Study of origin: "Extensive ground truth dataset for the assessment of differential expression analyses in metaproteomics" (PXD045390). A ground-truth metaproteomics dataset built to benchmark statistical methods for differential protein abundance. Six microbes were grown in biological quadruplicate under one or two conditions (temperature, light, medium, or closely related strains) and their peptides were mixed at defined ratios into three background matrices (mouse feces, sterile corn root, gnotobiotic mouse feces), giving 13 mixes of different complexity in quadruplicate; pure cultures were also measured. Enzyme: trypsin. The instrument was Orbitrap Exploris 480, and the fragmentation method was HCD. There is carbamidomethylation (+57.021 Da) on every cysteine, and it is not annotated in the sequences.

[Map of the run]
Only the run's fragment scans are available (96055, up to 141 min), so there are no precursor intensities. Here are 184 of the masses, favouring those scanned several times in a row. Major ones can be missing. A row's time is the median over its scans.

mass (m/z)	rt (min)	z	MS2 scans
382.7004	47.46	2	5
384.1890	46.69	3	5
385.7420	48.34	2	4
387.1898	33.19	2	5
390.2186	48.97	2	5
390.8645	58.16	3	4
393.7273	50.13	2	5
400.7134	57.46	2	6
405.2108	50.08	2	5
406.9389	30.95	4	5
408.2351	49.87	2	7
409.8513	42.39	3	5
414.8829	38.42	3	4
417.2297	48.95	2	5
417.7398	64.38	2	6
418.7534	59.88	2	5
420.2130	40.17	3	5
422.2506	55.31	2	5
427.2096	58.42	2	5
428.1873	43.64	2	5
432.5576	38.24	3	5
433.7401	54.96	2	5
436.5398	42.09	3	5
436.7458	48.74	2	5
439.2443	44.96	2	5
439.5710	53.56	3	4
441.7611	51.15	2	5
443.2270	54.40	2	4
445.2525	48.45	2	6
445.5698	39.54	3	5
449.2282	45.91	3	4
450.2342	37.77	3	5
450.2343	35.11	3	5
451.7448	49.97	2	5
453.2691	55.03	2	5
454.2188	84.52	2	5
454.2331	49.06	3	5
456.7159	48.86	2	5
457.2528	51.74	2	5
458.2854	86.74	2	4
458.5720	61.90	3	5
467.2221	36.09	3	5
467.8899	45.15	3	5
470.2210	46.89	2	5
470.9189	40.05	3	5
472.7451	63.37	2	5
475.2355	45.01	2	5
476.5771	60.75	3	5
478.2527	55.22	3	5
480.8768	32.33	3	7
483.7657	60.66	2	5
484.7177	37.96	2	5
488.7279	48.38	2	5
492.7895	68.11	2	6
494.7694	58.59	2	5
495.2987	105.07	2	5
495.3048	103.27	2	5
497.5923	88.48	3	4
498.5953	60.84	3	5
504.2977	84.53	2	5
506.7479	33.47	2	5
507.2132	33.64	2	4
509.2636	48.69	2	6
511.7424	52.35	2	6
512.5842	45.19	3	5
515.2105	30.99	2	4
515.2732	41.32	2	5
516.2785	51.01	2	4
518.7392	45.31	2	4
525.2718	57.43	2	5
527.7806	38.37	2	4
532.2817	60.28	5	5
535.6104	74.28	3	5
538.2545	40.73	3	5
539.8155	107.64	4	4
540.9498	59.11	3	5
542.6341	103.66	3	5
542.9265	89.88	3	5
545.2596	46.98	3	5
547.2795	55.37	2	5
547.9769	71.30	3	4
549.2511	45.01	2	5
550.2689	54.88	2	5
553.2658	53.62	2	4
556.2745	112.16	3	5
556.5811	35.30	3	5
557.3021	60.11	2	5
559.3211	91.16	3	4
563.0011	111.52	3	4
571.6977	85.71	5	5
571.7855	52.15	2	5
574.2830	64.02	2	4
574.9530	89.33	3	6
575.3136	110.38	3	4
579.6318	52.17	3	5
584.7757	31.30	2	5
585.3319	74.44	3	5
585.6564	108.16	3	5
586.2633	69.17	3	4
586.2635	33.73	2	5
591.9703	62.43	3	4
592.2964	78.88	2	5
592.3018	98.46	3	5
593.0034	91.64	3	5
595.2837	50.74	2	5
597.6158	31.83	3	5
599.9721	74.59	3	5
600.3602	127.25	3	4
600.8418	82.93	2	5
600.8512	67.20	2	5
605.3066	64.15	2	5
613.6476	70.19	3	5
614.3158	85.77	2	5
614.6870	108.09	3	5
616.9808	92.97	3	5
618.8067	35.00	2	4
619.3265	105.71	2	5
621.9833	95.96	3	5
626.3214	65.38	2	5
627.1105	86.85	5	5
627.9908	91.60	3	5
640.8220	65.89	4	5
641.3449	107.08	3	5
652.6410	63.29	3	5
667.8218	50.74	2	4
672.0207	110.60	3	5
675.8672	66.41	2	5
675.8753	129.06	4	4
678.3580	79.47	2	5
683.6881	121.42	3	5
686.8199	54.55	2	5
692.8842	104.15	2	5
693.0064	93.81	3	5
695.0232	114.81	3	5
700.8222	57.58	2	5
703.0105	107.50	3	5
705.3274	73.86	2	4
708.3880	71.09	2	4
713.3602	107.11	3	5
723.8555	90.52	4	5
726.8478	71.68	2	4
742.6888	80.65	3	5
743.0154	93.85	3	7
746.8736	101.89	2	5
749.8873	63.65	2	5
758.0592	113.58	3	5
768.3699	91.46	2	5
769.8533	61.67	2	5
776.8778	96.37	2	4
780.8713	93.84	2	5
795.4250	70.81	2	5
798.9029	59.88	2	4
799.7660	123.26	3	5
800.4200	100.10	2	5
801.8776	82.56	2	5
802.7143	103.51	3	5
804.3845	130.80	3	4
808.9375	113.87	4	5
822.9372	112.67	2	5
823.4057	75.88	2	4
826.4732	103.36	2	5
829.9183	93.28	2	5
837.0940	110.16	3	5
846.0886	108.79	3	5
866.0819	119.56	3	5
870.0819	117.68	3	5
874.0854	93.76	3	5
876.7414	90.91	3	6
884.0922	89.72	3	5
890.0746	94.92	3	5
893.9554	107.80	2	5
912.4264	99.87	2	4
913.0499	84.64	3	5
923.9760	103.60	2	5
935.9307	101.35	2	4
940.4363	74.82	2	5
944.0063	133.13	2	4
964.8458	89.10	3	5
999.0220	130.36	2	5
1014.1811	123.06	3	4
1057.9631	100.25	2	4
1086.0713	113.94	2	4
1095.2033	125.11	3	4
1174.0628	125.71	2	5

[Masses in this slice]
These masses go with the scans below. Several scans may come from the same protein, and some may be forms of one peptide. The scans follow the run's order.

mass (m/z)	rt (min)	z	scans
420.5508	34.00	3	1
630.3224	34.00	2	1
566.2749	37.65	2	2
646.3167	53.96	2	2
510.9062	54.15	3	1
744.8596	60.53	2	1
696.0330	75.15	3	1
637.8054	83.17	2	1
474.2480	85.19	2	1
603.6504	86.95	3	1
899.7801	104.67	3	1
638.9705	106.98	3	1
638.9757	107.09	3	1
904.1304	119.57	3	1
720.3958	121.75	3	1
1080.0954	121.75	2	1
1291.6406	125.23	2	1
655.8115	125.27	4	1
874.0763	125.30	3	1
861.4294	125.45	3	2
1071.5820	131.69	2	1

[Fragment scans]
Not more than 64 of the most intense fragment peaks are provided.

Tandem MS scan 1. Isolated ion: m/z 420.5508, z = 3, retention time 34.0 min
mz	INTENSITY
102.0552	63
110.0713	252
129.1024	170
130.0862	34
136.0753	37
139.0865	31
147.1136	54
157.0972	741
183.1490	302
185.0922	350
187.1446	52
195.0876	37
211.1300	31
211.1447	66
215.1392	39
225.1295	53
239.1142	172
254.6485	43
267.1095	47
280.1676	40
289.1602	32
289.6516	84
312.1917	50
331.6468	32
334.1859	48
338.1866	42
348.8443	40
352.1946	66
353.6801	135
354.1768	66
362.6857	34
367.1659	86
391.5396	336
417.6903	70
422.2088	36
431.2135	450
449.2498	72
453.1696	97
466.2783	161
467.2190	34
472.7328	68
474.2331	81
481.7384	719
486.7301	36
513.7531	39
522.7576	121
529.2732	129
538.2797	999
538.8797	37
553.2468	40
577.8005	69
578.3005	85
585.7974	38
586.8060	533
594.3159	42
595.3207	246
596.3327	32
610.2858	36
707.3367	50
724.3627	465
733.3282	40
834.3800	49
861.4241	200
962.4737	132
Best match: SPLTHEEYRK (99%)
Explained peaks: 147.1136: y1 | 466.2783: y3 | 595.3207: y4 | 724.3627: y5 | 362.6857: y5++ | 861.4241: y6 | 431.2135: y6++ | 962.4737: y7 | 481.7384: y7++ | 538.2797: y8++ | 586.8060: y9++ | 391.5396: y9+++ | 185.0922: b2 | 129.1024: y1-H2O | 130.0862: y1-NH3 | 449.2498: y3-NH3 | 225.1295: y3-NH3++ | 578.3005: y4-NH3 | 289.1602: y4-H2O++ | 289.6516: y4-NH3++ | 707.3367: y5-NH3 | 353.6801: y5-H2O++ | 354.1768: y5-NH3++ | 422.2088: y6-H2O++ | 472.7328: y7-H2O++ | 529.2732: y8-H2O++ | 577.8005: y9-H2O++ | 280.1676: b3-H2O | 157.0972: a2 | 183.1490: internal PL-CO | 187.1446: internal LT-CO | 211.1447: internal PL | 215.1392: internal LT | 239.1142: internal TH | 267.1095: internal HE | 312.1917: internal PLT | 102.0552: imm. E | 110.0713: imm. H | 136.0753: imm. Y

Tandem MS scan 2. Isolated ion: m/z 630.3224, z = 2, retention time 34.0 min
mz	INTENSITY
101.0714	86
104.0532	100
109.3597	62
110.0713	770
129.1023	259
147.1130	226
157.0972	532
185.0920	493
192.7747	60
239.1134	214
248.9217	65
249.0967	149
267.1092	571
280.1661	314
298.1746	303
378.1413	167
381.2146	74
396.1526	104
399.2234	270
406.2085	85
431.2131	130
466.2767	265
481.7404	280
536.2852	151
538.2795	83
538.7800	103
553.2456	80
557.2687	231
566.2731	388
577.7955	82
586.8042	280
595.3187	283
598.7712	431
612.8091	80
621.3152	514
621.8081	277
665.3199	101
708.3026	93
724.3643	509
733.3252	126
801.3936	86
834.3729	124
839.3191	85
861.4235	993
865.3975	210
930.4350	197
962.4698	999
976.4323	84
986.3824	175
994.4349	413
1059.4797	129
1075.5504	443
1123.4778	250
The same neutral mass as scan 1, in a different charge state and at about the same time. Shared peaks include that scan's y4, y5, y6, y6++, y7, y7++, y8++ and y9++.
Best match: SPLTHEEYRK (99%)
Explained peaks: 147.1130: y1 | 466.2767: y3 | 595.3187: y4 | 724.3643: y5 | 861.4235: y6 | 431.2131: y6++ | 962.4698: y7 | 481.7404: y7++ | 1075.5504: y8 | 538.2795: y8++ | 586.8042: y9++ | 185.0920: b2 | 298.1746: b3 | 399.2234: b4 | 536.2852: b5 | 665.3199: b6 | 557.2687: b9++ | 129.1023: y1-H2O | 577.7955: y9-H2O++ | 280.1661: b3-H2O | 381.2146: b4-H2O | 157.0972: a2 | 621.3152: p-H2O++ | 621.8081: p-NH3++ | 239.1134: internal TH | 110.0713: imm. H | 538.7800: y8++ 13C
Probably mixed in: HEEGPSAM[Oxidation]MQK, 2+, precursor 630.77. Ions: 267.1092: b2 | 396.1526: b3 | 406.2085: y3 | 553.2456: y4 | 994.4349: y9 | 1123.4778: y10

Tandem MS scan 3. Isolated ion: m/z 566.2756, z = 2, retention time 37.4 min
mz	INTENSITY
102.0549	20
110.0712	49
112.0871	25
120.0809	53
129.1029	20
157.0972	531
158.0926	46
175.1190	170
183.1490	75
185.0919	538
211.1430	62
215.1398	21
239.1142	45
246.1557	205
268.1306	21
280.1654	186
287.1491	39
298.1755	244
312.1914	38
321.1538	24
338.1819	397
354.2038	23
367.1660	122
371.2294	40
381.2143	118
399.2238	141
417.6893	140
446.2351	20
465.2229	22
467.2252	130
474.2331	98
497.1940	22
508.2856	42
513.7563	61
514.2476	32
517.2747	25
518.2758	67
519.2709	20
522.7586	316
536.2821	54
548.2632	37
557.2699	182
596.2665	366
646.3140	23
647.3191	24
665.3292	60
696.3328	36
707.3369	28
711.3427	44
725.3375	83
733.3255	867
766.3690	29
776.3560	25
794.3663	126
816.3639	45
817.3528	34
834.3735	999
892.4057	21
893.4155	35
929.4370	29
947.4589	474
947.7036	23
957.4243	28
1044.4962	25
Relative to scan 2, this peptide measures about 128.09 Da lighter. Recurring here: scan 2's b2, b3, b4, b5 and b6. Shifted by that mass, divided by the ion's charge: scan 2's y3 to 338.1819 (y2 here), y4 to 467.2252 (y3 here), y5 to 596.2665 (y4 here), y6 to 733.3255 (y5 here), y6++ to 367.1660 (y5++ here).
Best match: SPLTHEEYR (99%)
Explained peaks: 175.1190: y1 | 338.1819: y2 | 467.2252: y3 | 596.2665: y4 | 733.3255: y5 | 367.1660: y5++ | 834.3735: y6 | 417.6893: y6++ | 947.4589: y7 | 474.2331: y7++ | 522.7586: y8++ | 185.0919: b2 | 298.1755: b3 | 399.2238: b4 | 536.2821: b5 | 665.3292: b6 | 794.3663: b7 | 957.4243: b8 | 158.0926: y1-NH3 | 321.1538: y2-NH3 | 816.3639: y6-H2O | 817.3528: y6-NH3 | 465.2229: y7-H2O++ | 513.7563: y8-H2O++ | 514.2476: y8-NH3++ | 280.1654: b3-H2O | 381.2143: b4-H2O | 518.2758: b5-H2O | 647.3191: b6-H2O | 776.3560: b7-H2O | 157.0972: a2 | 371.2294: a4 | 508.2856: a5 | 766.3690: a7 | 929.4370: a8 | 557.2699: p-H2O++ | 183.1490: internal PL-CO | 211.1430: internal PL | 215.1398: internal LT | 239.1142: internal TH | 312.1914: internal PLT | 707.3369: internal PLTHEE | 102.0549: imm. E | 110.0712: imm. H | 112.0871: imm. R-NH3

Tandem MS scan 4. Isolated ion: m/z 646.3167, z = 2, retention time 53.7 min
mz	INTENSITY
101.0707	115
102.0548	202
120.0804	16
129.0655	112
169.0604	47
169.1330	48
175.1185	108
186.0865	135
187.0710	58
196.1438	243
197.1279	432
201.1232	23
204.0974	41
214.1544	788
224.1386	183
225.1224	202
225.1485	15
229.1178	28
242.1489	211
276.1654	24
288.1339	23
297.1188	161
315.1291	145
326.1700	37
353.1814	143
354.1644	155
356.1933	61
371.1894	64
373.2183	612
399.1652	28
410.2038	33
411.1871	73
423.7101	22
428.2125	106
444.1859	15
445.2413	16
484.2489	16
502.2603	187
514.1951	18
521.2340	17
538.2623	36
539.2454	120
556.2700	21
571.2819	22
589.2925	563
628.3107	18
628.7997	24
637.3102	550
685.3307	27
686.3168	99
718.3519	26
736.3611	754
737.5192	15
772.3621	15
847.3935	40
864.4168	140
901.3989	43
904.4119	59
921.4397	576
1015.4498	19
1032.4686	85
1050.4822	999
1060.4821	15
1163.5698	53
Best match: QIEGQFSEPTR (99%)
Explained peaks: 175.1185: y1 | 276.1654: y2 | 373.2183: y3 | 502.2603: y4 | 589.2925: y5 | 736.3611: y6 | 864.4168: y7 | 921.4397: y8 | 1050.4822: y9 | 1163.5698: y10 | 242.1489: b2 | 371.1894: b3 | 428.2125: b4 | 556.2700: b5 | 356.1933: y3-NH3 | 484.2489: y4-H2O | 571.2819: y5-H2O | 718.3519: y6-H2O | 847.3935: y7-NH3 | 423.7101: y7-H2O++ | 904.4119: y8-NH3 | 1032.4686: y9-H2O | 224.1386: b2-H2O | 225.1224: b2-NH3 | 353.1814: b3-H2O | 354.1644: b3-NH3 | 410.2038: b4-H2O | 411.1871: b4-NH3 | 538.2623: b5-H2O | 539.2454: b5-NH3 | 685.3307: b6-H2O | 686.3168: b6-NH3 | 772.3621: b7-H2O | 901.3989: b8-H2O | 101.0707: a1 | 214.1544: a2 | 637.3102: p-H2O++ | 169.0604: internal EG-H2O | 186.0865: internal GQ | 187.0710: internal EG | 297.1188: internal EGQ-H2O | 315.1291: internal EGQ | 102.0548: imm. E | 120.0804: imm. F

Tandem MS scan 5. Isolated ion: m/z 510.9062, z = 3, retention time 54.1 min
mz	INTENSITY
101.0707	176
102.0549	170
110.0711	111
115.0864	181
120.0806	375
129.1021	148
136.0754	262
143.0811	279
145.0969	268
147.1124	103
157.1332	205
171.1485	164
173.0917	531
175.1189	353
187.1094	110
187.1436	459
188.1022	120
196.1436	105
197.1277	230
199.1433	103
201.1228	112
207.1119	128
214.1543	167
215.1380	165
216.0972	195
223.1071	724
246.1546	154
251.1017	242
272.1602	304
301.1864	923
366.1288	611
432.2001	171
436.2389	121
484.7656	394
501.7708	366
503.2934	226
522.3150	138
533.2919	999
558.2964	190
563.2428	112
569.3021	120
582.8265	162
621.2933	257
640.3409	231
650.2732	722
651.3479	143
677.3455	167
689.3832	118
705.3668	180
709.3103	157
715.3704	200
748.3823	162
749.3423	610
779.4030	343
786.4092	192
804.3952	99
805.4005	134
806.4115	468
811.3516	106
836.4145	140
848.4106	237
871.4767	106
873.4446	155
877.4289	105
Best match: ISEVEECHMIAGR (90%)
Explained peaks: 175.1189: y1 | 709.3103: y12++ | 201.1228: b2 | 102.0549: imm. E | 110.0711: imm. H
Probably mixed in: TAVVSMPCR, 2+, precursor 510.75. Ions: 173.0917: b2 | 272.1602: b3 | 432.2001: y3 | 563.2428: y4 | 650.2732: y5 | 749.3423: y6 | 848.4106: y7

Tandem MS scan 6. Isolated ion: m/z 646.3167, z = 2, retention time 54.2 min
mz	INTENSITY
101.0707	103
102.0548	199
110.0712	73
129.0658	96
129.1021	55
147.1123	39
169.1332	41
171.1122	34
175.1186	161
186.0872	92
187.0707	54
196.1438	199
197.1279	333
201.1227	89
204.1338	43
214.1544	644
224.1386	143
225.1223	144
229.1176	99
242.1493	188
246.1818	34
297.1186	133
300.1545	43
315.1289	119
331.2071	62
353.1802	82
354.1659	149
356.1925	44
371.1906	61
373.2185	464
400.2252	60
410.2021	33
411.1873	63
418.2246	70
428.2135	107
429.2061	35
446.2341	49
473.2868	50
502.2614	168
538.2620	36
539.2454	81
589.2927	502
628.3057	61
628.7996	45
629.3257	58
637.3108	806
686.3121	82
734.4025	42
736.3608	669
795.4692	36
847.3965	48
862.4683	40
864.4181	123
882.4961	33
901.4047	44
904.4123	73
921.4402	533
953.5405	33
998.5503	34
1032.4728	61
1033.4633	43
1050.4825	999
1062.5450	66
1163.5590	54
The same precursor as scan 4 and at about the same time. Shared peaks include scan 4's y3, y4, y5, y6, y7, y8, y9 and y10.
Best match: QIEGQFSEPTR (99%)
Explained peaks: 175.1186: y1 | 373.2185: y3 | 502.2614: y4 | 589.2927: y5 | 736.3608: y6 | 864.4181: y7 | 921.4402: y8 | 1050.4825: y9 | 1163.5590: y10 | 242.1493: b2 | 371.1906: b3 | 428.2135: b4 | 356.1925: y3-NH3 | 847.3965: y7-NH3 | 904.4123: y8-NH3 | 1032.4728: y9-H2O | 1033.4633: y9-NH3 | 224.1386: b2-H2O | 225.1223: b2-NH3 | 353.1802: b3-H2O | 354.1659: b3-NH3 | 410.2021: b4-H2O | 411.1873: b4-NH3 | 538.2620: b5-H2O | 539.2454: b5-NH3 | 686.3121: b6-NH3 | 901.4047: b8-H2O | 101.0707: a1 | 214.1544: a2 | 637.3108: p-H2O++ | 186.0872: internal GQ | 187.0707: internal EG | 297.1186: internal EGQ-H2O | 300.1545: internal IEG | 315.1289: internal EGQ | 102.0548: imm. E

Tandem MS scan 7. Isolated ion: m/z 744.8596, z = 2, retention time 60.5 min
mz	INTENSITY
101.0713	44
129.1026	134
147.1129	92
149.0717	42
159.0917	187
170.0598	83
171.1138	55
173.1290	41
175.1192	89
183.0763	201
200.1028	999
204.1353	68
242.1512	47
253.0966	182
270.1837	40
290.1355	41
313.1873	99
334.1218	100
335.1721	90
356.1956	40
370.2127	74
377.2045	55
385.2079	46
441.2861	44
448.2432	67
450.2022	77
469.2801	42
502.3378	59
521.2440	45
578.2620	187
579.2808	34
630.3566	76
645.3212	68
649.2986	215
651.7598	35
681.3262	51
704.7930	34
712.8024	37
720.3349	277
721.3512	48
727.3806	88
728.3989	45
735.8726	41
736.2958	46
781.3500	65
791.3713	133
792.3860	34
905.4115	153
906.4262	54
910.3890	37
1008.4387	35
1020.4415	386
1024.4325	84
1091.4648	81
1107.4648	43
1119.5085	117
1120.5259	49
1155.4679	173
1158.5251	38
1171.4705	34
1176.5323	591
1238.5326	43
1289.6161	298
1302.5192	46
Best match: AQIGVDNAAAGADMGK (99%)
Explained peaks: 147.1129: y1 | 204.1353: y2 | 335.1721: y3 | 450.2022: y4 | 521.2440: y5 | 578.2620: y6 | 649.2986: y7 | 720.3349: y8 | 791.3713: y9 | 905.4115: y10 | 1020.4415: y11 | 1119.5085: y12 | 1176.5323: y13 | 1289.6161: y14 | 200.1028: b2 | 313.1873: b3 | 370.2127: b4 | 469.2801: b5 | 129.1026: y1-H2O | 1158.5251: y13-H2O | 183.0763: b2-NH3 | 681.3262: b7-NH3 | 171.1138: internal IG | 242.1512: internal QI | 270.1837: internal IGV | 385.2079: internal IGVD | 101.0713: imm. Q
Probably mixed in: WM[Oxidation]MNEDAM[Oxidation]ATEK, 2+, precursor 744.79. Ions: 334.1218: b2 | 377.2045: y3 | 448.2432: y4 | 910.3890: y8 | 1024.4325: y9 | 1155.4679: y10

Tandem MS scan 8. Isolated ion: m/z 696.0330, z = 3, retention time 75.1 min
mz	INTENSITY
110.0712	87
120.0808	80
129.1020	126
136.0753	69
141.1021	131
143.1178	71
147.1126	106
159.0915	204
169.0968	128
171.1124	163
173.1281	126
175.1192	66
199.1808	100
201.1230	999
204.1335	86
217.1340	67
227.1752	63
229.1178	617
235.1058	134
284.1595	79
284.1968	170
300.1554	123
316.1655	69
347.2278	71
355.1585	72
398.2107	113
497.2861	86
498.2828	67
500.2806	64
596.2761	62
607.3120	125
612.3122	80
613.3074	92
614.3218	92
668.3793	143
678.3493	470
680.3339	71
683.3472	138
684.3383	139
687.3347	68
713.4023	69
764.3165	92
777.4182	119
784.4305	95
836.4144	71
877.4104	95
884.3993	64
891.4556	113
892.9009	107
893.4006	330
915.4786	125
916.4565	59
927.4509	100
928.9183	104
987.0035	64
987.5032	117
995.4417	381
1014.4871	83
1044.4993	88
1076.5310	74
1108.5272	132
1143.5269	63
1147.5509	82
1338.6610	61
Best match: ISTLPHVASTSTNVAMETVK (99%)
Explained peaks: 147.1126: y1 | 347.2278: y3 | 607.3120: y5 | 678.3493: y6 | 777.4182: y7 | 891.4556: y8 | 1338.6610: y13 | 836.4144: y16++ | 987.0035: y19++ | 201.1230: b2 | 129.1020: y1-H2O | 284.1595: b3-H2O | 173.1281: a2 | 110.0712: imm. H | 987.5032: y19++ 13C
Probably mixed in: DIAPAGEATDESGWADVGHGK, 3+, precursor 694.98. Ions: 204.1335: y2 | 229.1178: b2 | 300.1554: b3 | 497.2861: y5 | 612.3122: y6 | 683.3472: y7

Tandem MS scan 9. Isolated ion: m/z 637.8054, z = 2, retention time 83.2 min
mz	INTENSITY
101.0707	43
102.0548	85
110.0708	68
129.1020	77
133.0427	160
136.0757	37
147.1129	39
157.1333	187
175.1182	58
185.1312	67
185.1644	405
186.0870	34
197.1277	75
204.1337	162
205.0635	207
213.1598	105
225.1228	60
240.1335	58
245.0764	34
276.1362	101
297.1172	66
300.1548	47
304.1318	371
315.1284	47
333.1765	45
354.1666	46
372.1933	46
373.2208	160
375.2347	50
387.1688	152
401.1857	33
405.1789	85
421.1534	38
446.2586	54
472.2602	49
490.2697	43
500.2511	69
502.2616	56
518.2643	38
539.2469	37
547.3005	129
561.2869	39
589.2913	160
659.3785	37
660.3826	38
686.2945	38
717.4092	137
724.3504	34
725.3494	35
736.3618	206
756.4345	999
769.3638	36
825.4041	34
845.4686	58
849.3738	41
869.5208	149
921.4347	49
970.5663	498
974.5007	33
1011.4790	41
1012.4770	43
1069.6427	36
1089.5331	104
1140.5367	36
Relative to scan 4, this peptide measures about 17.02 Da lighter. The peaks in common include scan 4's y1, y3, y4, y5, y6 and y8. Shifted by that mass: scan 4's b2 to 225.1228, b3 to 354.1666, b5 to 539.2469.
Best match: [Gln->pyro-Glu]-QIEGQFSEPTR (90%)
Explained peaks: 175.1182: y1 | 373.2208: y3 | 502.2616: y4 | 589.2913: y5 | 736.3618: y6 | 921.4347: y8 | 225.1228: b2 | 354.1666: b3 | 539.2469: b5 | 197.1277: a2 | 101.0707: imm. Q | 102.0548: imm. E
Probably mixed in: M[Oxidation]GVTLPQGVLSR, 2+, precursor 637.35. Ions: 205.0635: b2 | 304.1318: b3 | 375.2347: y3 | 405.1789: b4 | 518.2643: b5 | 659.3785: y6 | 756.4345: y7 | 869.5208: y8 | 970.5663: y9 | 1069.6427: y10

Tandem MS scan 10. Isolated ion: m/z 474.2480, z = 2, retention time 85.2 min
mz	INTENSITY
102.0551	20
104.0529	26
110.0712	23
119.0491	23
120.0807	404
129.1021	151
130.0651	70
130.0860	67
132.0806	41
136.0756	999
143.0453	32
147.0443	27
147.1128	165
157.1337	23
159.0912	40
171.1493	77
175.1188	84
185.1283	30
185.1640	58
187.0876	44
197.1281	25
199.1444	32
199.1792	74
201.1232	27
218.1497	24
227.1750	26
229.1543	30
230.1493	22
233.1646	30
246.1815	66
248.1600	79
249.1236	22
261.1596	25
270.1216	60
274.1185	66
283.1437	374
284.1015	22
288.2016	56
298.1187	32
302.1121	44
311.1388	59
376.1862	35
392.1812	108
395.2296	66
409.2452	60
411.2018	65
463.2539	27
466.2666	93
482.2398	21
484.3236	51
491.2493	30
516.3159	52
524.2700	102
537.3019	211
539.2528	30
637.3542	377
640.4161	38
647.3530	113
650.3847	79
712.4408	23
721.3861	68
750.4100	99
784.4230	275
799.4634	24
Best match: YFLDYVK (99%)
Explained peaks: 147.1128: y1 | 246.1815: y2 | 409.2452: y3 | 524.2700: y4 | 637.3542: y5 | 784.4230: y6 | 311.1388: b2 | 539.2528: b4 | 129.1021: y1-H2O | 130.0860: y1-NH3 | 229.1543: y2-NH3 | 283.1437: a2 | 233.1646: internal FL-CO | 261.1596: internal FL | 376.1862: internal FLD | 392.1812: internal LDY | 491.2493: internal LDYV | 120.0807: imm. F | 136.0756: imm. Y

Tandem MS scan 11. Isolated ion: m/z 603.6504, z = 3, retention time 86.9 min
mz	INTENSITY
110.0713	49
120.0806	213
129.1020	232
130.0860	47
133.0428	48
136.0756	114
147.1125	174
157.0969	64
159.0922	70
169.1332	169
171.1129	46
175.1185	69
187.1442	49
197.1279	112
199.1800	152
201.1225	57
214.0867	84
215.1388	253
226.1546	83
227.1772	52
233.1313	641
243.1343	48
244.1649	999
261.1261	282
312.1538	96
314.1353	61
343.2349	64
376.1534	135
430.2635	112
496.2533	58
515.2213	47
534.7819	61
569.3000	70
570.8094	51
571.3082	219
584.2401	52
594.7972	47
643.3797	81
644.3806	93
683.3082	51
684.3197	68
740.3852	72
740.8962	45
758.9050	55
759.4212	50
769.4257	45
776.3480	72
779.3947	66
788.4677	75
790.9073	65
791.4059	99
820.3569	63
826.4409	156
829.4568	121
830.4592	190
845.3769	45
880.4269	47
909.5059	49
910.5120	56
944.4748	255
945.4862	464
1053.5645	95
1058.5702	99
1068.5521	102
Best match: EISPTDIGGIGTVDIHGK (90%)
Explained peaks: 147.1125: y1 | 569.3000: y5 | 769.4257: y7 | 826.4409: y8 | 1053.5645: y11 | 740.3852: y15++ | 243.1343: b2 | 129.1020: y1-H2O | 130.0860: y1-NH3 | 312.1538: b3-H2O | 215.1388: a2 | 110.0713: imm. H
Probably mixed in: M[Oxidation]LDWNVSVPK, 2+, precursor 602.80. Ions: 244.1649: y2 | 261.1261: b2 | 343.2349: y3 | 376.1534: b3 | 430.2635: y4 | 643.3797: y6 | 829.4568: y7

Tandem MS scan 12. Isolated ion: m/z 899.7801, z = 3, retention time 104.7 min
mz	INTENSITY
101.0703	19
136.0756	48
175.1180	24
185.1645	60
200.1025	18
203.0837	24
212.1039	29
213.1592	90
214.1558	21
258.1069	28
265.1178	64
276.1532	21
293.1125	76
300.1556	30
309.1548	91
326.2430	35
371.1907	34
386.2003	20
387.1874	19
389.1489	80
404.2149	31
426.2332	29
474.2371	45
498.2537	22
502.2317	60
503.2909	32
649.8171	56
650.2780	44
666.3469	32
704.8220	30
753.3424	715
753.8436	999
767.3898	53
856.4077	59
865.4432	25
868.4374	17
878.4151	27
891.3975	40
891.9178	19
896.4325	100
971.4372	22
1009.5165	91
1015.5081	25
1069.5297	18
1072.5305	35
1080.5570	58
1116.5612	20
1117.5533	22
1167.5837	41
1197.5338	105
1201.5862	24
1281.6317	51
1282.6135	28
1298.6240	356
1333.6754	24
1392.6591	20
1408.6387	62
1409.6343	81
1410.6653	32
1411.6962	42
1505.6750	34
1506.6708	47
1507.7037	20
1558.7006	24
Best match: LVIFNANNETTAQNSAIETYVQEK (99%)
Explained peaks: 276.1532: y2 | 404.2149: y3 | 666.3469: y5 | 767.3898: y6 | 896.4325: y7 | 1009.5165: y8 | 1080.5570: y9 | 1167.5837: y10 | 1281.6317: y11 | 213.1592: b2 | 326.2430: b3 | 1015.5081: b9 | 1116.5612: b10 | 386.2003: y3-H2O | 387.1874: y3-NH3 | 878.4151: y7-H2O | 1392.6591: y12-NH3 | 185.1645: a2 | 101.0703: imm. Q | 136.0756: imm. Y
Probably mixed in: MAGELPEGFDAAISTYK, 2+, precursor 900.43. Ions: 203.0837: b2 | 389.1489: b4 | 498.2537: y4 | 502.2317: b5 | 868.4374: y8 | 1072.5305: y10 | 1298.6240: y12

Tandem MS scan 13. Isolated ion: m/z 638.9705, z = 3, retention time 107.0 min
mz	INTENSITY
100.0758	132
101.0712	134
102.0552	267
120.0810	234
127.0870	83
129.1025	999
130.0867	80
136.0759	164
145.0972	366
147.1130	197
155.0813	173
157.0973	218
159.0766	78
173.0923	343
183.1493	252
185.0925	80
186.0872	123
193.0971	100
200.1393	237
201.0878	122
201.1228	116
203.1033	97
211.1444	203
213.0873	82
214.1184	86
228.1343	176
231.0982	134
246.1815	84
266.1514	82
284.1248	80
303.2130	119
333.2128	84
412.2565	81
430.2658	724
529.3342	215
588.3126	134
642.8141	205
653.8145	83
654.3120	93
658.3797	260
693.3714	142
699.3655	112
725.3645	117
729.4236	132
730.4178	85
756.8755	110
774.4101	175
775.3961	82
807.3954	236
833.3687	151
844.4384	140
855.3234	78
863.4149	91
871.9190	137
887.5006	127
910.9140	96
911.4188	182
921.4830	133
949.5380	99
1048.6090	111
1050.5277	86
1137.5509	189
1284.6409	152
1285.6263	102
Best match: ATETDIFSELDQFDRK (99%)
Explained peaks: 147.1130: y1 | 303.2130: y2 | 693.3714: y5 | 921.4830: y7 | 1050.5277: y8 | 1137.5509: y9 | 1284.6409: y10 | 642.8141: y10++ | 699.3655: y11++ | 756.8755: y12++ | 807.3954: y13++ | 871.9190: y14++ | 173.0923: b2 | 129.1025: y1-H2O | 130.0867: y1-NH3 | 863.4149: y14-NH3++ | 155.0813: b2-H2O | 284.1248: b3-H2O | 145.0972: a2 | 101.0712: imm. Q | 102.0552: imm. E | 120.0810: imm. F

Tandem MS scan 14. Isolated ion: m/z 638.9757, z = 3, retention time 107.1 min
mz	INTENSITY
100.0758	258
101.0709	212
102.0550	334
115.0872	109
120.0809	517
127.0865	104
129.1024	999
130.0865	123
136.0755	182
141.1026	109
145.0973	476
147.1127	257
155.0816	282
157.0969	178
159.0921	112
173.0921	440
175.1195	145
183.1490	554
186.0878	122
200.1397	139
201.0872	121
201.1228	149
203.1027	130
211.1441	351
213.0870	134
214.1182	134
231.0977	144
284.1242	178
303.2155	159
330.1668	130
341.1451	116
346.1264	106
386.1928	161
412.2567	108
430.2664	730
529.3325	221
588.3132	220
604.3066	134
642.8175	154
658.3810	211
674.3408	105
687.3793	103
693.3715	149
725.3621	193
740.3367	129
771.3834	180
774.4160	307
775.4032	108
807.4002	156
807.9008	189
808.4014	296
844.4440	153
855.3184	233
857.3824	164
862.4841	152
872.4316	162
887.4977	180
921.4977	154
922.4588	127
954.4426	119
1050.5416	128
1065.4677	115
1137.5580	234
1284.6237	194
The same precursor as scan 13 and at about the same time. Shared peaks include scan 13's y1, y2, y5, y8, y9, y10, y10++ and y13++.
Best match: ATETDIFSELDQFDRK (99%)
Explained peaks: 147.1127: y1 | 303.2155: y2 | 693.3715: y5 | 808.4014: y6 | 1050.5416: y8 | 1137.5580: y9 | 1284.6237: y10 | 642.8175: y10++ | 807.4002: y13++ | 173.0921: b2 | 129.1024: y1-H2O | 130.0865: y1-NH3 | 155.0816: b2-H2O | 284.1242: b3-H2O | 145.0973: a2 | 330.1668: internal TDI | 346.1264: internal ETD | 101.0709: imm. Q | 102.0550: imm. E | 120.0809: imm. F | 807.9008: y13++ 13C

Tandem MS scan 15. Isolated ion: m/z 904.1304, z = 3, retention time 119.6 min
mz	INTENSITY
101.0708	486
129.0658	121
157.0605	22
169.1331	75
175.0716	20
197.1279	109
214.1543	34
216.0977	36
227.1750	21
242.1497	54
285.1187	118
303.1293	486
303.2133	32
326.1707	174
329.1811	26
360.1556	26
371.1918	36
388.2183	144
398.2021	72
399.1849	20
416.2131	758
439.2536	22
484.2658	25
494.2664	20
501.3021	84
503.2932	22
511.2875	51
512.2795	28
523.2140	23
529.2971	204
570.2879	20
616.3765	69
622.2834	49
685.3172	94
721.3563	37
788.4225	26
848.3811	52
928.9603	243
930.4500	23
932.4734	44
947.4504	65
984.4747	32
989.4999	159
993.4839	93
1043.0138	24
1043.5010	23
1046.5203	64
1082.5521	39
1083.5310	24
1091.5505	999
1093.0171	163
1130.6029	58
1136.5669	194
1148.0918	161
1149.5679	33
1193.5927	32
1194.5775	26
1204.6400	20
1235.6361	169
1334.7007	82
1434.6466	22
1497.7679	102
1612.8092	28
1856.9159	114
Best match: SSQIIPVEPFDYVVFGGSGDLAERK (99%)
Explained peaks: 303.2133: y2 | 503.2932: y4 | 616.3765: y5 | 788.4225: y7 | 932.4734: y9 | 989.4999: y10 | 1136.5669: y11 | 1235.6361: y12 | 1334.7007: y13 | 1497.7679: y14 | 1856.9159: y17 | 928.9603: y17++ | 993.4839: y18++ | 1043.0138: y19++ | 1091.5505: y20++ | 1148.0918: y21++ | 175.0716: b2 | 303.1293: b3 | 416.2131: b4 | 529.2971: b5 | 984.4747: y18-H2O++ | 157.0605: b2-H2O | 285.1187: b3-H2O | 398.2021: b4-H2O | 399.1849: b4-NH3 | 511.2875: b5-H2O | 388.2183: a4 | 501.3021: a5 | 169.1331: internal PV-CO | 197.1279: internal PV | 214.1543: internal QI-CO | 216.0977: internal SQ | 227.1750: internal II | 242.1497: internal QI | 326.1707: internal PVE | 329.1811: internal SQI | 360.1556: internal PFD | 439.2536: internal IPVE | 523.2140: internal PFDY | 570.2879: internal PVEPF | 622.2834: internal PFDYV | 685.3172: internal PVEPFD | 721.3563: internal PFDYVV | 101.0708: imm. Q

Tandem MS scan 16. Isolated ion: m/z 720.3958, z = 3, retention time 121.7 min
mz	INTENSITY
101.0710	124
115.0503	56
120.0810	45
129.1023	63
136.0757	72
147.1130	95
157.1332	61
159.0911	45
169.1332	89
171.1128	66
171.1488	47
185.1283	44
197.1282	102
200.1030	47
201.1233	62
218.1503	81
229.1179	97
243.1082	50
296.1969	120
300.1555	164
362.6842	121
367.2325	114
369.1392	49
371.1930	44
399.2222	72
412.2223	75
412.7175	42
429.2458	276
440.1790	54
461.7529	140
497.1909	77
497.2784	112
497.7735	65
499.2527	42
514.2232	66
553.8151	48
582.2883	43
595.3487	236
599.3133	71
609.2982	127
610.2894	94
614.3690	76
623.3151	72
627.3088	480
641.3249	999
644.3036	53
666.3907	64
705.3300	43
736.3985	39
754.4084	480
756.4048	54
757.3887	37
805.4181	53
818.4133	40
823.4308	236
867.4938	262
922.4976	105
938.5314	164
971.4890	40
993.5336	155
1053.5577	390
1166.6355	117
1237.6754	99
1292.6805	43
Best match: QAADAGIPVVAIDAILPDGPQK (99%)
Explained peaks: 147.1130: y1 | 429.2458: y4 | 641.3249: y6 | 754.4084: y7 | 867.4938: y8 | 938.5314: y9 | 1053.5577: y10 | 1166.6355: y11 | 1237.6754: y12 | 200.1030: b2 | 514.2232: b6 | 627.3088: b7 | 823.4308: b9 | 922.4976: b10 | 993.5336: b11 | 1292.6805: b14 | 129.1023: y1-H2O | 412.2223: y4-NH3 | 623.3151: y6-H2O | 736.3985: y7-H2O | 369.1392: b4-NH3 | 440.1790: b5-NH3 | 609.2982: b7-H2O | 805.4181: b9-H2O | 101.0710: a1 | 599.3133: a7 | 157.1332: internal AI-CO | 169.1332: internal PV-CO | 171.1128: internal GI | 185.1283: internal AI | 197.1282: internal PV | 201.1233: internal ID-CO | 229.1179: internal ID | 296.1969: internal PVV | 300.1555: internal AID | 367.2325: internal GIPV | 371.1930: internal AIDA | 399.2222: internal VAID | 595.3487: internal PVVAID

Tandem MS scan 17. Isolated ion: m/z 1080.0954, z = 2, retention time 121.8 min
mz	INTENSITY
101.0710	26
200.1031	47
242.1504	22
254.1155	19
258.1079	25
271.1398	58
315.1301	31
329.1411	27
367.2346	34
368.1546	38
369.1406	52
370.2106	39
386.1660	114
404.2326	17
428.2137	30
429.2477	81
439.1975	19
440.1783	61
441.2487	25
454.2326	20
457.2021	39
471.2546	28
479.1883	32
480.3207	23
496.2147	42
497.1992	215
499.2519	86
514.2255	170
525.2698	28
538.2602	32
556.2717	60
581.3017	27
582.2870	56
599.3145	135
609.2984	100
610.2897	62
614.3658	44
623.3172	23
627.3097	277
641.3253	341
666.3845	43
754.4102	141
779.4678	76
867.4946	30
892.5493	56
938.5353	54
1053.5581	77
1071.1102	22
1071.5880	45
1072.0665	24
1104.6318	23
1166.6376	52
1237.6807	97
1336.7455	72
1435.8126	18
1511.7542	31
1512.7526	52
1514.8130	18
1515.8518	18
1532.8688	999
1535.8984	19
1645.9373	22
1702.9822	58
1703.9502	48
The same neutral mass as scan 16, at another charge and at about the same time. Shared peaks include scan 16's y4, y6, y7, y8, y9, y10, y11 and y12.
Best match: QAADAGIPVVAIDAILPDGPQK (99%)
Explained peaks: 429.2477: y4 | 641.3253: y6 | 754.4102: y7 | 867.4946: y8 | 938.5353: y9 | 1053.5581: y10 | 1166.6376: y11 | 1237.6807: y12 | 1336.7455: y13 | 1435.8126: y14 | 1532.8688: y15 | 1702.9822: y17 | 200.1031: b2 | 271.1398: b3 | 386.1660: b4 | 457.2021: b5 | 514.2255: b6 | 627.3097: b7 | 623.3172: y6-H2O | 1515.8518: y15-NH3 | 254.1155: b3-NH3 | 368.1546: b4-H2O | 369.1406: b4-NH3 | 439.1975: b5-H2O | 440.1783: b5-NH3 | 496.2147: b6-H2O | 497.1992: b6-NH3 | 609.2984: b7-H2O | 101.0710: a1 | 599.3145: a7 | 242.1504: internal AGI | 258.1079: internal AAD | 315.1301: internal ADAG | 367.2346: internal GIPV | 480.3207: internal PVVAI

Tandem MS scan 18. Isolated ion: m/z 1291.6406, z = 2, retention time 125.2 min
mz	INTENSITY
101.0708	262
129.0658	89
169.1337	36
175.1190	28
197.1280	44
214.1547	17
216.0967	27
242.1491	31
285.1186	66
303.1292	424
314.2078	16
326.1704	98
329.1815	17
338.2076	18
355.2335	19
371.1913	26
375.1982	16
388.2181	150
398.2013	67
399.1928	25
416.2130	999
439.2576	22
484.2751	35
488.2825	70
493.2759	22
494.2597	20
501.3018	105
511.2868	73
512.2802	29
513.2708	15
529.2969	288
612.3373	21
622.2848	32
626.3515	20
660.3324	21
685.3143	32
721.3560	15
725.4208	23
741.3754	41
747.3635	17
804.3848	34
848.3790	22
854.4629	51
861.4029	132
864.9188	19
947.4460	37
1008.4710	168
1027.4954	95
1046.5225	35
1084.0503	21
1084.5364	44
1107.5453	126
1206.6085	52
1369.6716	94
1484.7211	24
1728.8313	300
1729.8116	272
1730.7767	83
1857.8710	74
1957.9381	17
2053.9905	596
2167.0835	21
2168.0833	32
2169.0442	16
Relative to scan 15, this peptide measures about 128.10 Da lighter. The peaks in common include scan 15's b3, b4 and b5. Moved by the same mass: scan 15's y4 to 375.1982 (y3 here), y5 to 488.2825 (y4 here), y7 to 660.3324 (y6 here), y9 to 804.3848 (y8 here), y10 to 861.4029 (y9 here).
Best match: SSQIIPVEPFDYVVFGGSGDLAER (99%)
Explained peaks: 175.1190: y1 | 375.1982: y3 | 488.2825: y4 | 660.3324: y6 | 747.3635: y7 | 804.3848: y8 | 861.4029: y9 | 1008.4710: y10 | 1107.5453: y11 | 1206.6085: y12 | 1369.6716: y13 | 1484.7211: y14 | 1728.8313: y16 | 864.9188: y16++ | 1857.8710: y17 | 2053.9905: y19 | 1027.4954: y19++ | 2167.0835: y20 | 1084.0503: y20++ | 303.1292: b3 | 416.2130: b4 | 529.2969: b5 | 626.3515: b6 | 725.4208: b7 | 854.4629: b8 | 285.1186: b3-H2O | 398.2013: b4-H2O | 399.1928: b4-NH3 | 511.2868: b5-H2O | 512.2802: b5-NH3 | 388.2181: a4 | 501.3018: a5 | 169.1337: internal PV-CO | 197.1280: internal PV | 214.1547: internal QI-CO | 216.0967: internal SQ | 242.1491: internal QI | 326.1704: internal PVE | 329.1815: internal SQI | 355.2335: internal QII | 439.2576: internal IPVE | 622.2848: internal PFDYV | 721.3560: internal PFDYVV | 101.0708: imm. Q | 2168.0833: y20 13C

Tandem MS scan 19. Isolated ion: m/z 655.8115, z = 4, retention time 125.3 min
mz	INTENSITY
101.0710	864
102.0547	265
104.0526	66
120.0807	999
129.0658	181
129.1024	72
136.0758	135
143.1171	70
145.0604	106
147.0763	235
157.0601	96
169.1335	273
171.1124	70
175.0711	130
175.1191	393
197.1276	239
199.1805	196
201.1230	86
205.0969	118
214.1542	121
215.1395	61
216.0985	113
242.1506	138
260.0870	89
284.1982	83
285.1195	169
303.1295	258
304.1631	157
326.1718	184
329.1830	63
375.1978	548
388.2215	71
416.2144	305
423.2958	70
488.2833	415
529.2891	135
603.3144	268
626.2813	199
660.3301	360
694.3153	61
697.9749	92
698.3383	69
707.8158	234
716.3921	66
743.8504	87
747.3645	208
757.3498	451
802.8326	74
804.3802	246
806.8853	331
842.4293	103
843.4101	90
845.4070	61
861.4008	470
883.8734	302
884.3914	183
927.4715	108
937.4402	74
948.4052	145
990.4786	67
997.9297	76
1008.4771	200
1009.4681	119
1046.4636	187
Relative to scan 18, the neutral mass is about 37.95 Da heavier. Shared peaks include that scan's y1, y3, y4, y6, y7, y8, y9 and y10. Shifted by that mass, divided by the ion's charge: that scan's y16++ to 883.8734, y19++ to 1046.4636.
Best match: SSQIIPVEPFDYVVFGGSGDLAER, carrying a calcium ion in place of two protons (+37.947 Da) at an undetermined site (90%)
Explained peaks: 175.1191: y1 | 304.1631: y2 | 375.1978: y3 | 488.2833: y4 | 603.3144: y5 | 660.3301: y6 | 747.3645: y7 | 804.3802: y8 | 861.4008: y9 | 1008.4771: y10 | 883.8734: y16++ | 948.4052: y17++ | 997.9297: y18++ | 1046.4636: y19++ | 175.0711: b2 | 303.1295: b3 | 416.2144: b4 | 529.2891: b5 | 843.4101: y9-H2O | 990.4786: y10-H2O | 157.0601: b2-H2O | 285.1195: b3-H2O | 147.0763: a2 | 388.2215: a4 | 145.0604: internal GS | 169.1335: internal PV-CO | 197.1276: internal PV | 205.0969: internal FG | 214.1542: internal QI-CO | 216.0985: internal SQ | 242.1506: internal QI | 260.0870: internal SGD | 326.1718: internal PVE | 329.1830: internal SQI | 423.2958: internal IIPV | 101.0710: imm. Q | 102.0547: imm. E | 120.0807: imm. F | 136.0758: imm. Y

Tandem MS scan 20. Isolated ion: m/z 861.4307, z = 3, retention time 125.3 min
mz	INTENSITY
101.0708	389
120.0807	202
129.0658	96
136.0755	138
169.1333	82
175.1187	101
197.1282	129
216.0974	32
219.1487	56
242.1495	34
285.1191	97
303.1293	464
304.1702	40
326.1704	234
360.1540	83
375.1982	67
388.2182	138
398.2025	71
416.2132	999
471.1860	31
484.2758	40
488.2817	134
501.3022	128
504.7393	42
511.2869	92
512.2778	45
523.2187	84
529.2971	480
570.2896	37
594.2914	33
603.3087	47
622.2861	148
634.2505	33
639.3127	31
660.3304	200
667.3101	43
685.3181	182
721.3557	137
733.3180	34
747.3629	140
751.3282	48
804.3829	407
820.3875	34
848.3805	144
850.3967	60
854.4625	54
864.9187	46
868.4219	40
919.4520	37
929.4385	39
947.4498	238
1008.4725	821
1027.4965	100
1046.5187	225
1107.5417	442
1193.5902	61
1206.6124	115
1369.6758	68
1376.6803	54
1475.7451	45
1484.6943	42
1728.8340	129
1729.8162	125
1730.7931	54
Same neutral mass as scan 18, at another charge and at about the same time. Shared peaks include that scan's y10, y11, y12, y13, y14, y16, y16++ and y19++.
Best match: SSQIIPVEPFDYVVFGGSGDLAER (99%)
Explained peaks: 175.1187: y1 | 375.1982: y3 | 488.2817: y4 | 603.3087: y5 | 660.3304: y6 | 747.3629: y7 | 804.3829: y8 | 1008.4725: y10 | 504.7393: y10++ | 1107.5417: y11 | 1206.6124: y12 | 1369.6758: y13 | 1484.6943: y14 | 1728.8340: y16 | 864.9187: y16++ | 929.4385: y17++ | 1027.4965: y19++ | 303.1293: b3 | 416.2132: b4 | 529.2971: b5 | 854.4625: b8 | 1376.6803: b12 | 1475.7451: b13 | 285.1191: b3-H2O | 398.2025: b4-H2O | 511.2869: b5-H2O | 388.2182: a4 | 501.3022: a5 | 169.1333: internal PV-CO | 197.1282: internal PV | 216.0974: internal SQ | 242.1495: internal QI | 326.1704: internal PVE | 360.1540: internal PFD | 523.2187: internal PFDY | 570.2896: internal PVEPF | 622.2861: internal PFDYV | 685.3181: internal PVEPFD | 721.3557: internal PFDYVV | 101.0708: imm. Q | 120.0807: imm. F | 136.0755: imm. Y

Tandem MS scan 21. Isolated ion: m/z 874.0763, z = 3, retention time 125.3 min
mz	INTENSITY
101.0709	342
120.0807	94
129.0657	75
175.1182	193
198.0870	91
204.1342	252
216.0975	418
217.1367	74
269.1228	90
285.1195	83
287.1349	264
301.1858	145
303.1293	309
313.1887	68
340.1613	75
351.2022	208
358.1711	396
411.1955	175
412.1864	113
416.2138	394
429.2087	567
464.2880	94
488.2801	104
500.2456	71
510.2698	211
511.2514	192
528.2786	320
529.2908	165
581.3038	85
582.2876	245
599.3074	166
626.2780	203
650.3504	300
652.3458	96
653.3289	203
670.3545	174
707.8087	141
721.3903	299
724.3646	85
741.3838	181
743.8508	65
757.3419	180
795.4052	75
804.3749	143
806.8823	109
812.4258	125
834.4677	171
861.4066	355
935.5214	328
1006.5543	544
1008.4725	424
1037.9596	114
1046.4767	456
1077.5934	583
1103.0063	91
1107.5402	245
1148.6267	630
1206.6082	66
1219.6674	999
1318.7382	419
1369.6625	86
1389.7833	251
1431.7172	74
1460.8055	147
Best match: SSQIIPVEPFDYVVFGGSGDLAER with a calcium ion in place of two protons (+37.947 Da) (unlocalised) (40%)
Explained peaks: 175.1182: y1 | 488.2801: y4 | 804.3749: y8 | 861.4066: y9 | 1008.4725: y10 | 1107.5402: y11 | 1206.6082: y12 | 1369.6625: y13 | 1046.4767: y19++ | 1103.0063: y20++ | 303.1293: b3 | 416.2138: b4 | 529.2908: b5 | 287.1349: y2-NH3 | 358.1711: y3-NH3 | 1037.9596: y19-NH3++ | 285.1195: b3-H2O | 101.0709: imm. Q | 120.0807: imm. F

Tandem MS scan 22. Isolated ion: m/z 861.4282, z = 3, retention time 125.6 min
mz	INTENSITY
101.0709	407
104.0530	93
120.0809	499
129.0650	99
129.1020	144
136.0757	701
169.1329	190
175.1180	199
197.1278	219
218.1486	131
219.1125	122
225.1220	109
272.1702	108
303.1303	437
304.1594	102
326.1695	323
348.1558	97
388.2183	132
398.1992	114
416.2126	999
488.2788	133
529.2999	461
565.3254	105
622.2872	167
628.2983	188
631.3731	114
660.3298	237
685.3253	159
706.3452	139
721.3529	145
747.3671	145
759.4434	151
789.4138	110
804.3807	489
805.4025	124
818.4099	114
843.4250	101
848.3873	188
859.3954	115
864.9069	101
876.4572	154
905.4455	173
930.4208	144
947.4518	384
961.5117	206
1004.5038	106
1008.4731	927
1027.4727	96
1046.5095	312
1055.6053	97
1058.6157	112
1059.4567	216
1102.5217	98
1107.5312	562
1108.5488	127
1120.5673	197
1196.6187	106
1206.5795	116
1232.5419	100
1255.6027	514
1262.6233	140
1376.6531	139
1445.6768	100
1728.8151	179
Same neutral mass as scan 18, in a different charge state and at about the same time. The peaks in common include that scan's y4, y6, y7, y8, y10, y11, y16 and y16++.
Best match: SSQIIPVEPFDYVVFGGSGDLAER (99%)
Explained peaks: 175.1180: y1 | 304.1594: y2 | 488.2788: y4 | 660.3298: y6 | 747.3671: y7 | 804.3807: y8 | 1008.4731: y10 | 1107.5312: y11 | 1728.8151: y16 | 864.9069: y16++ | 303.1303: b3 | 416.2126: b4 | 529.2999: b5 | 1376.6531: b12 | 398.1992: b4-H2O | 388.2183: a4 | 169.1329: internal PV-CO | 197.1278: internal PV | 326.1695: internal PVE | 622.2872: internal PFDYV | 721.3529: internal PFDYVV | 101.0709: imm. Q | 120.0809: imm. F | 136.0757: imm. Y

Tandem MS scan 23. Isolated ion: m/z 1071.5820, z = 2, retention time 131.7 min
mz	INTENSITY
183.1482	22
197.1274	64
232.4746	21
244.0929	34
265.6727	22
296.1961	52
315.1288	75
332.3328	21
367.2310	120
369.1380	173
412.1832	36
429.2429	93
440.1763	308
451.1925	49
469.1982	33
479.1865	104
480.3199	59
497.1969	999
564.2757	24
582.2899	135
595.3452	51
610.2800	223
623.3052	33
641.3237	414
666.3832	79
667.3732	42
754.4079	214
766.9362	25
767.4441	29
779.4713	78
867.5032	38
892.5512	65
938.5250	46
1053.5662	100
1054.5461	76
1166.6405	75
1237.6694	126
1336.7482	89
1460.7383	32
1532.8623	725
Compared with scan 16, this peptide measures about 17.02 Da lighter. Recurring here: that scan's y4, y6, y7, y8, y9, y10, y11 and y12. Shifted by that mass: that scan's b6 to 497.1969, b7 to 610.2800.
Best match: [Gln->pyro-Glu]-QAADAGIPVVAIDAILPDGPQK (99%)
Explained peaks: 429.2429: y4 | 641.3237: y6 | 754.4079: y7 | 867.5032: y8 | 938.5250: y9 | 1053.5662: y10 | 1166.6405: y11 | 1237.6694: y12 | 1336.7482: y13 | 1532.8623: y15 | 766.9362: y15++ | 369.1380: b4 | 440.1763: b5 | 497.1969: b6 | 610.2800: b7 | 623.3052: y6-H2O | 479.1865: b6-H2O | 412.1832: a5 | 582.2899: a7 | 197.1274: internal PV | 244.0929: internal DAG | 296.1961: internal PVV | 315.1288: internal ADAG | 367.2310: internal GIPV | 480.3199: internal PVVAI | 595.3452: internal PVVAID | 767.4441: y15++ 13C

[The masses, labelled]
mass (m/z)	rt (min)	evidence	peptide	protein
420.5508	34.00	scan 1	SPLTHEEYRK	zwf1
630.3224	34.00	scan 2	SPLTHEEYRK	zwf1
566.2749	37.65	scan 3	SPLTHEEYR	zwf1
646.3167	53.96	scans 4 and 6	QIEGQFSEPTR	zwf1
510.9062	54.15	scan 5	ISEVEECHMIAGR	AsnC family transcriptional regulator (Q1M3R3)
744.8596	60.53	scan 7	AQIGVDNAAAGADMGK	Binding periplasmic protein of ABC transporter (Q1M959)
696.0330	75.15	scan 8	ISTLPHVASTSTNVAMETVK	AsnC family transcriptional regulator (Q1M3R3)
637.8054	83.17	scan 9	[Gln->pyro-Glu]-QIEGQFSEPTR	zwf1
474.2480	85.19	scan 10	YFLDYVK	Binding periplasmic protein of ABC transporter (Q1M959)
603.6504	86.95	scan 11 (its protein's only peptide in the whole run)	EISPTDIGGIGTVDIHGK	Uncharacterized protein (Q1M6D7) (rests on one peptide)
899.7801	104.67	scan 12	LVIFNANNETTAQNSAIETYVQEK	Binding periplasmic protein of ABC transporter (Q1M959)
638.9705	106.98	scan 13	ATETDIFSELDQFDRK	AsnC family transcriptional regulator (Q1M3R3)
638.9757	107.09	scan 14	ATETDIFSELDQFDRK	AsnC family transcriptional regulator (Q1M3R3)
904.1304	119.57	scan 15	SSQIIPVEPFDYVVFGGSGDLAERK	zwf1
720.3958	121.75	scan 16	QAADAGIPVVAIDAILPDGPQK	Binding periplasmic protein of ABC transporter (Q1M959)
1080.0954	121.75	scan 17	QAADAGIPVVAIDAILPDGPQK	Binding periplasmic protein of ABC transporter (Q1M959)
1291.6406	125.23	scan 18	SSQIIPVEPFDYVVFGGSGDLAER	zwf1
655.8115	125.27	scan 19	SSQIIPVEPFDYVVFGGSGDLAER with a calcium ion in place of two protons (+37.947 Da) (unlocalised)	zwf1
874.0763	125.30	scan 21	SSQIIPVEPFDYVVFGGSGDLAER and a calcium ion in place of two protons (+37.947 Da), position not fixed by the fragments (only a guess)	zwf1, if the peptide is right
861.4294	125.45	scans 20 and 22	SSQIIPVEPFDYVVFGGSGDLAER	zwf1
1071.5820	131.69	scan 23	[Gln->pyro-Glu]-QAADAGIPVVAIDAILPDGPQK	Binding periplasmic protein of ABC transporter (Q1M959)

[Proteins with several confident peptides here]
- Scans 1, 2, 3, 4, 6, 9, 15, 18, 19, 20 and 22: 5 peptides of Glucose-6-phosphate 1-dehydrogenase (zwf1, Q1MLA6, Rhizobium johnstonii). These scans cover residues 2-26, 35-45 and 52-61 of its 491 residues. Scan 21 may belong here too.
- Scans 5, 8, 13 and 14: 3 peptides of AsnC family transcriptional regulator (pRL120552, Q1M3R3, Rhizobium johnstonii). These scans cover residues 2-17, 99-111 and 134-153 of its 164 residues.
- Scans 7, 10, 12, 16, 17 and 23: 4 peptides of Binding periplasmic protein of ABC transporter (pRL90225, Q1M959, Rhizobium johnstonii). These scans cover residues 65-88 and 108-152 of its 317 residues.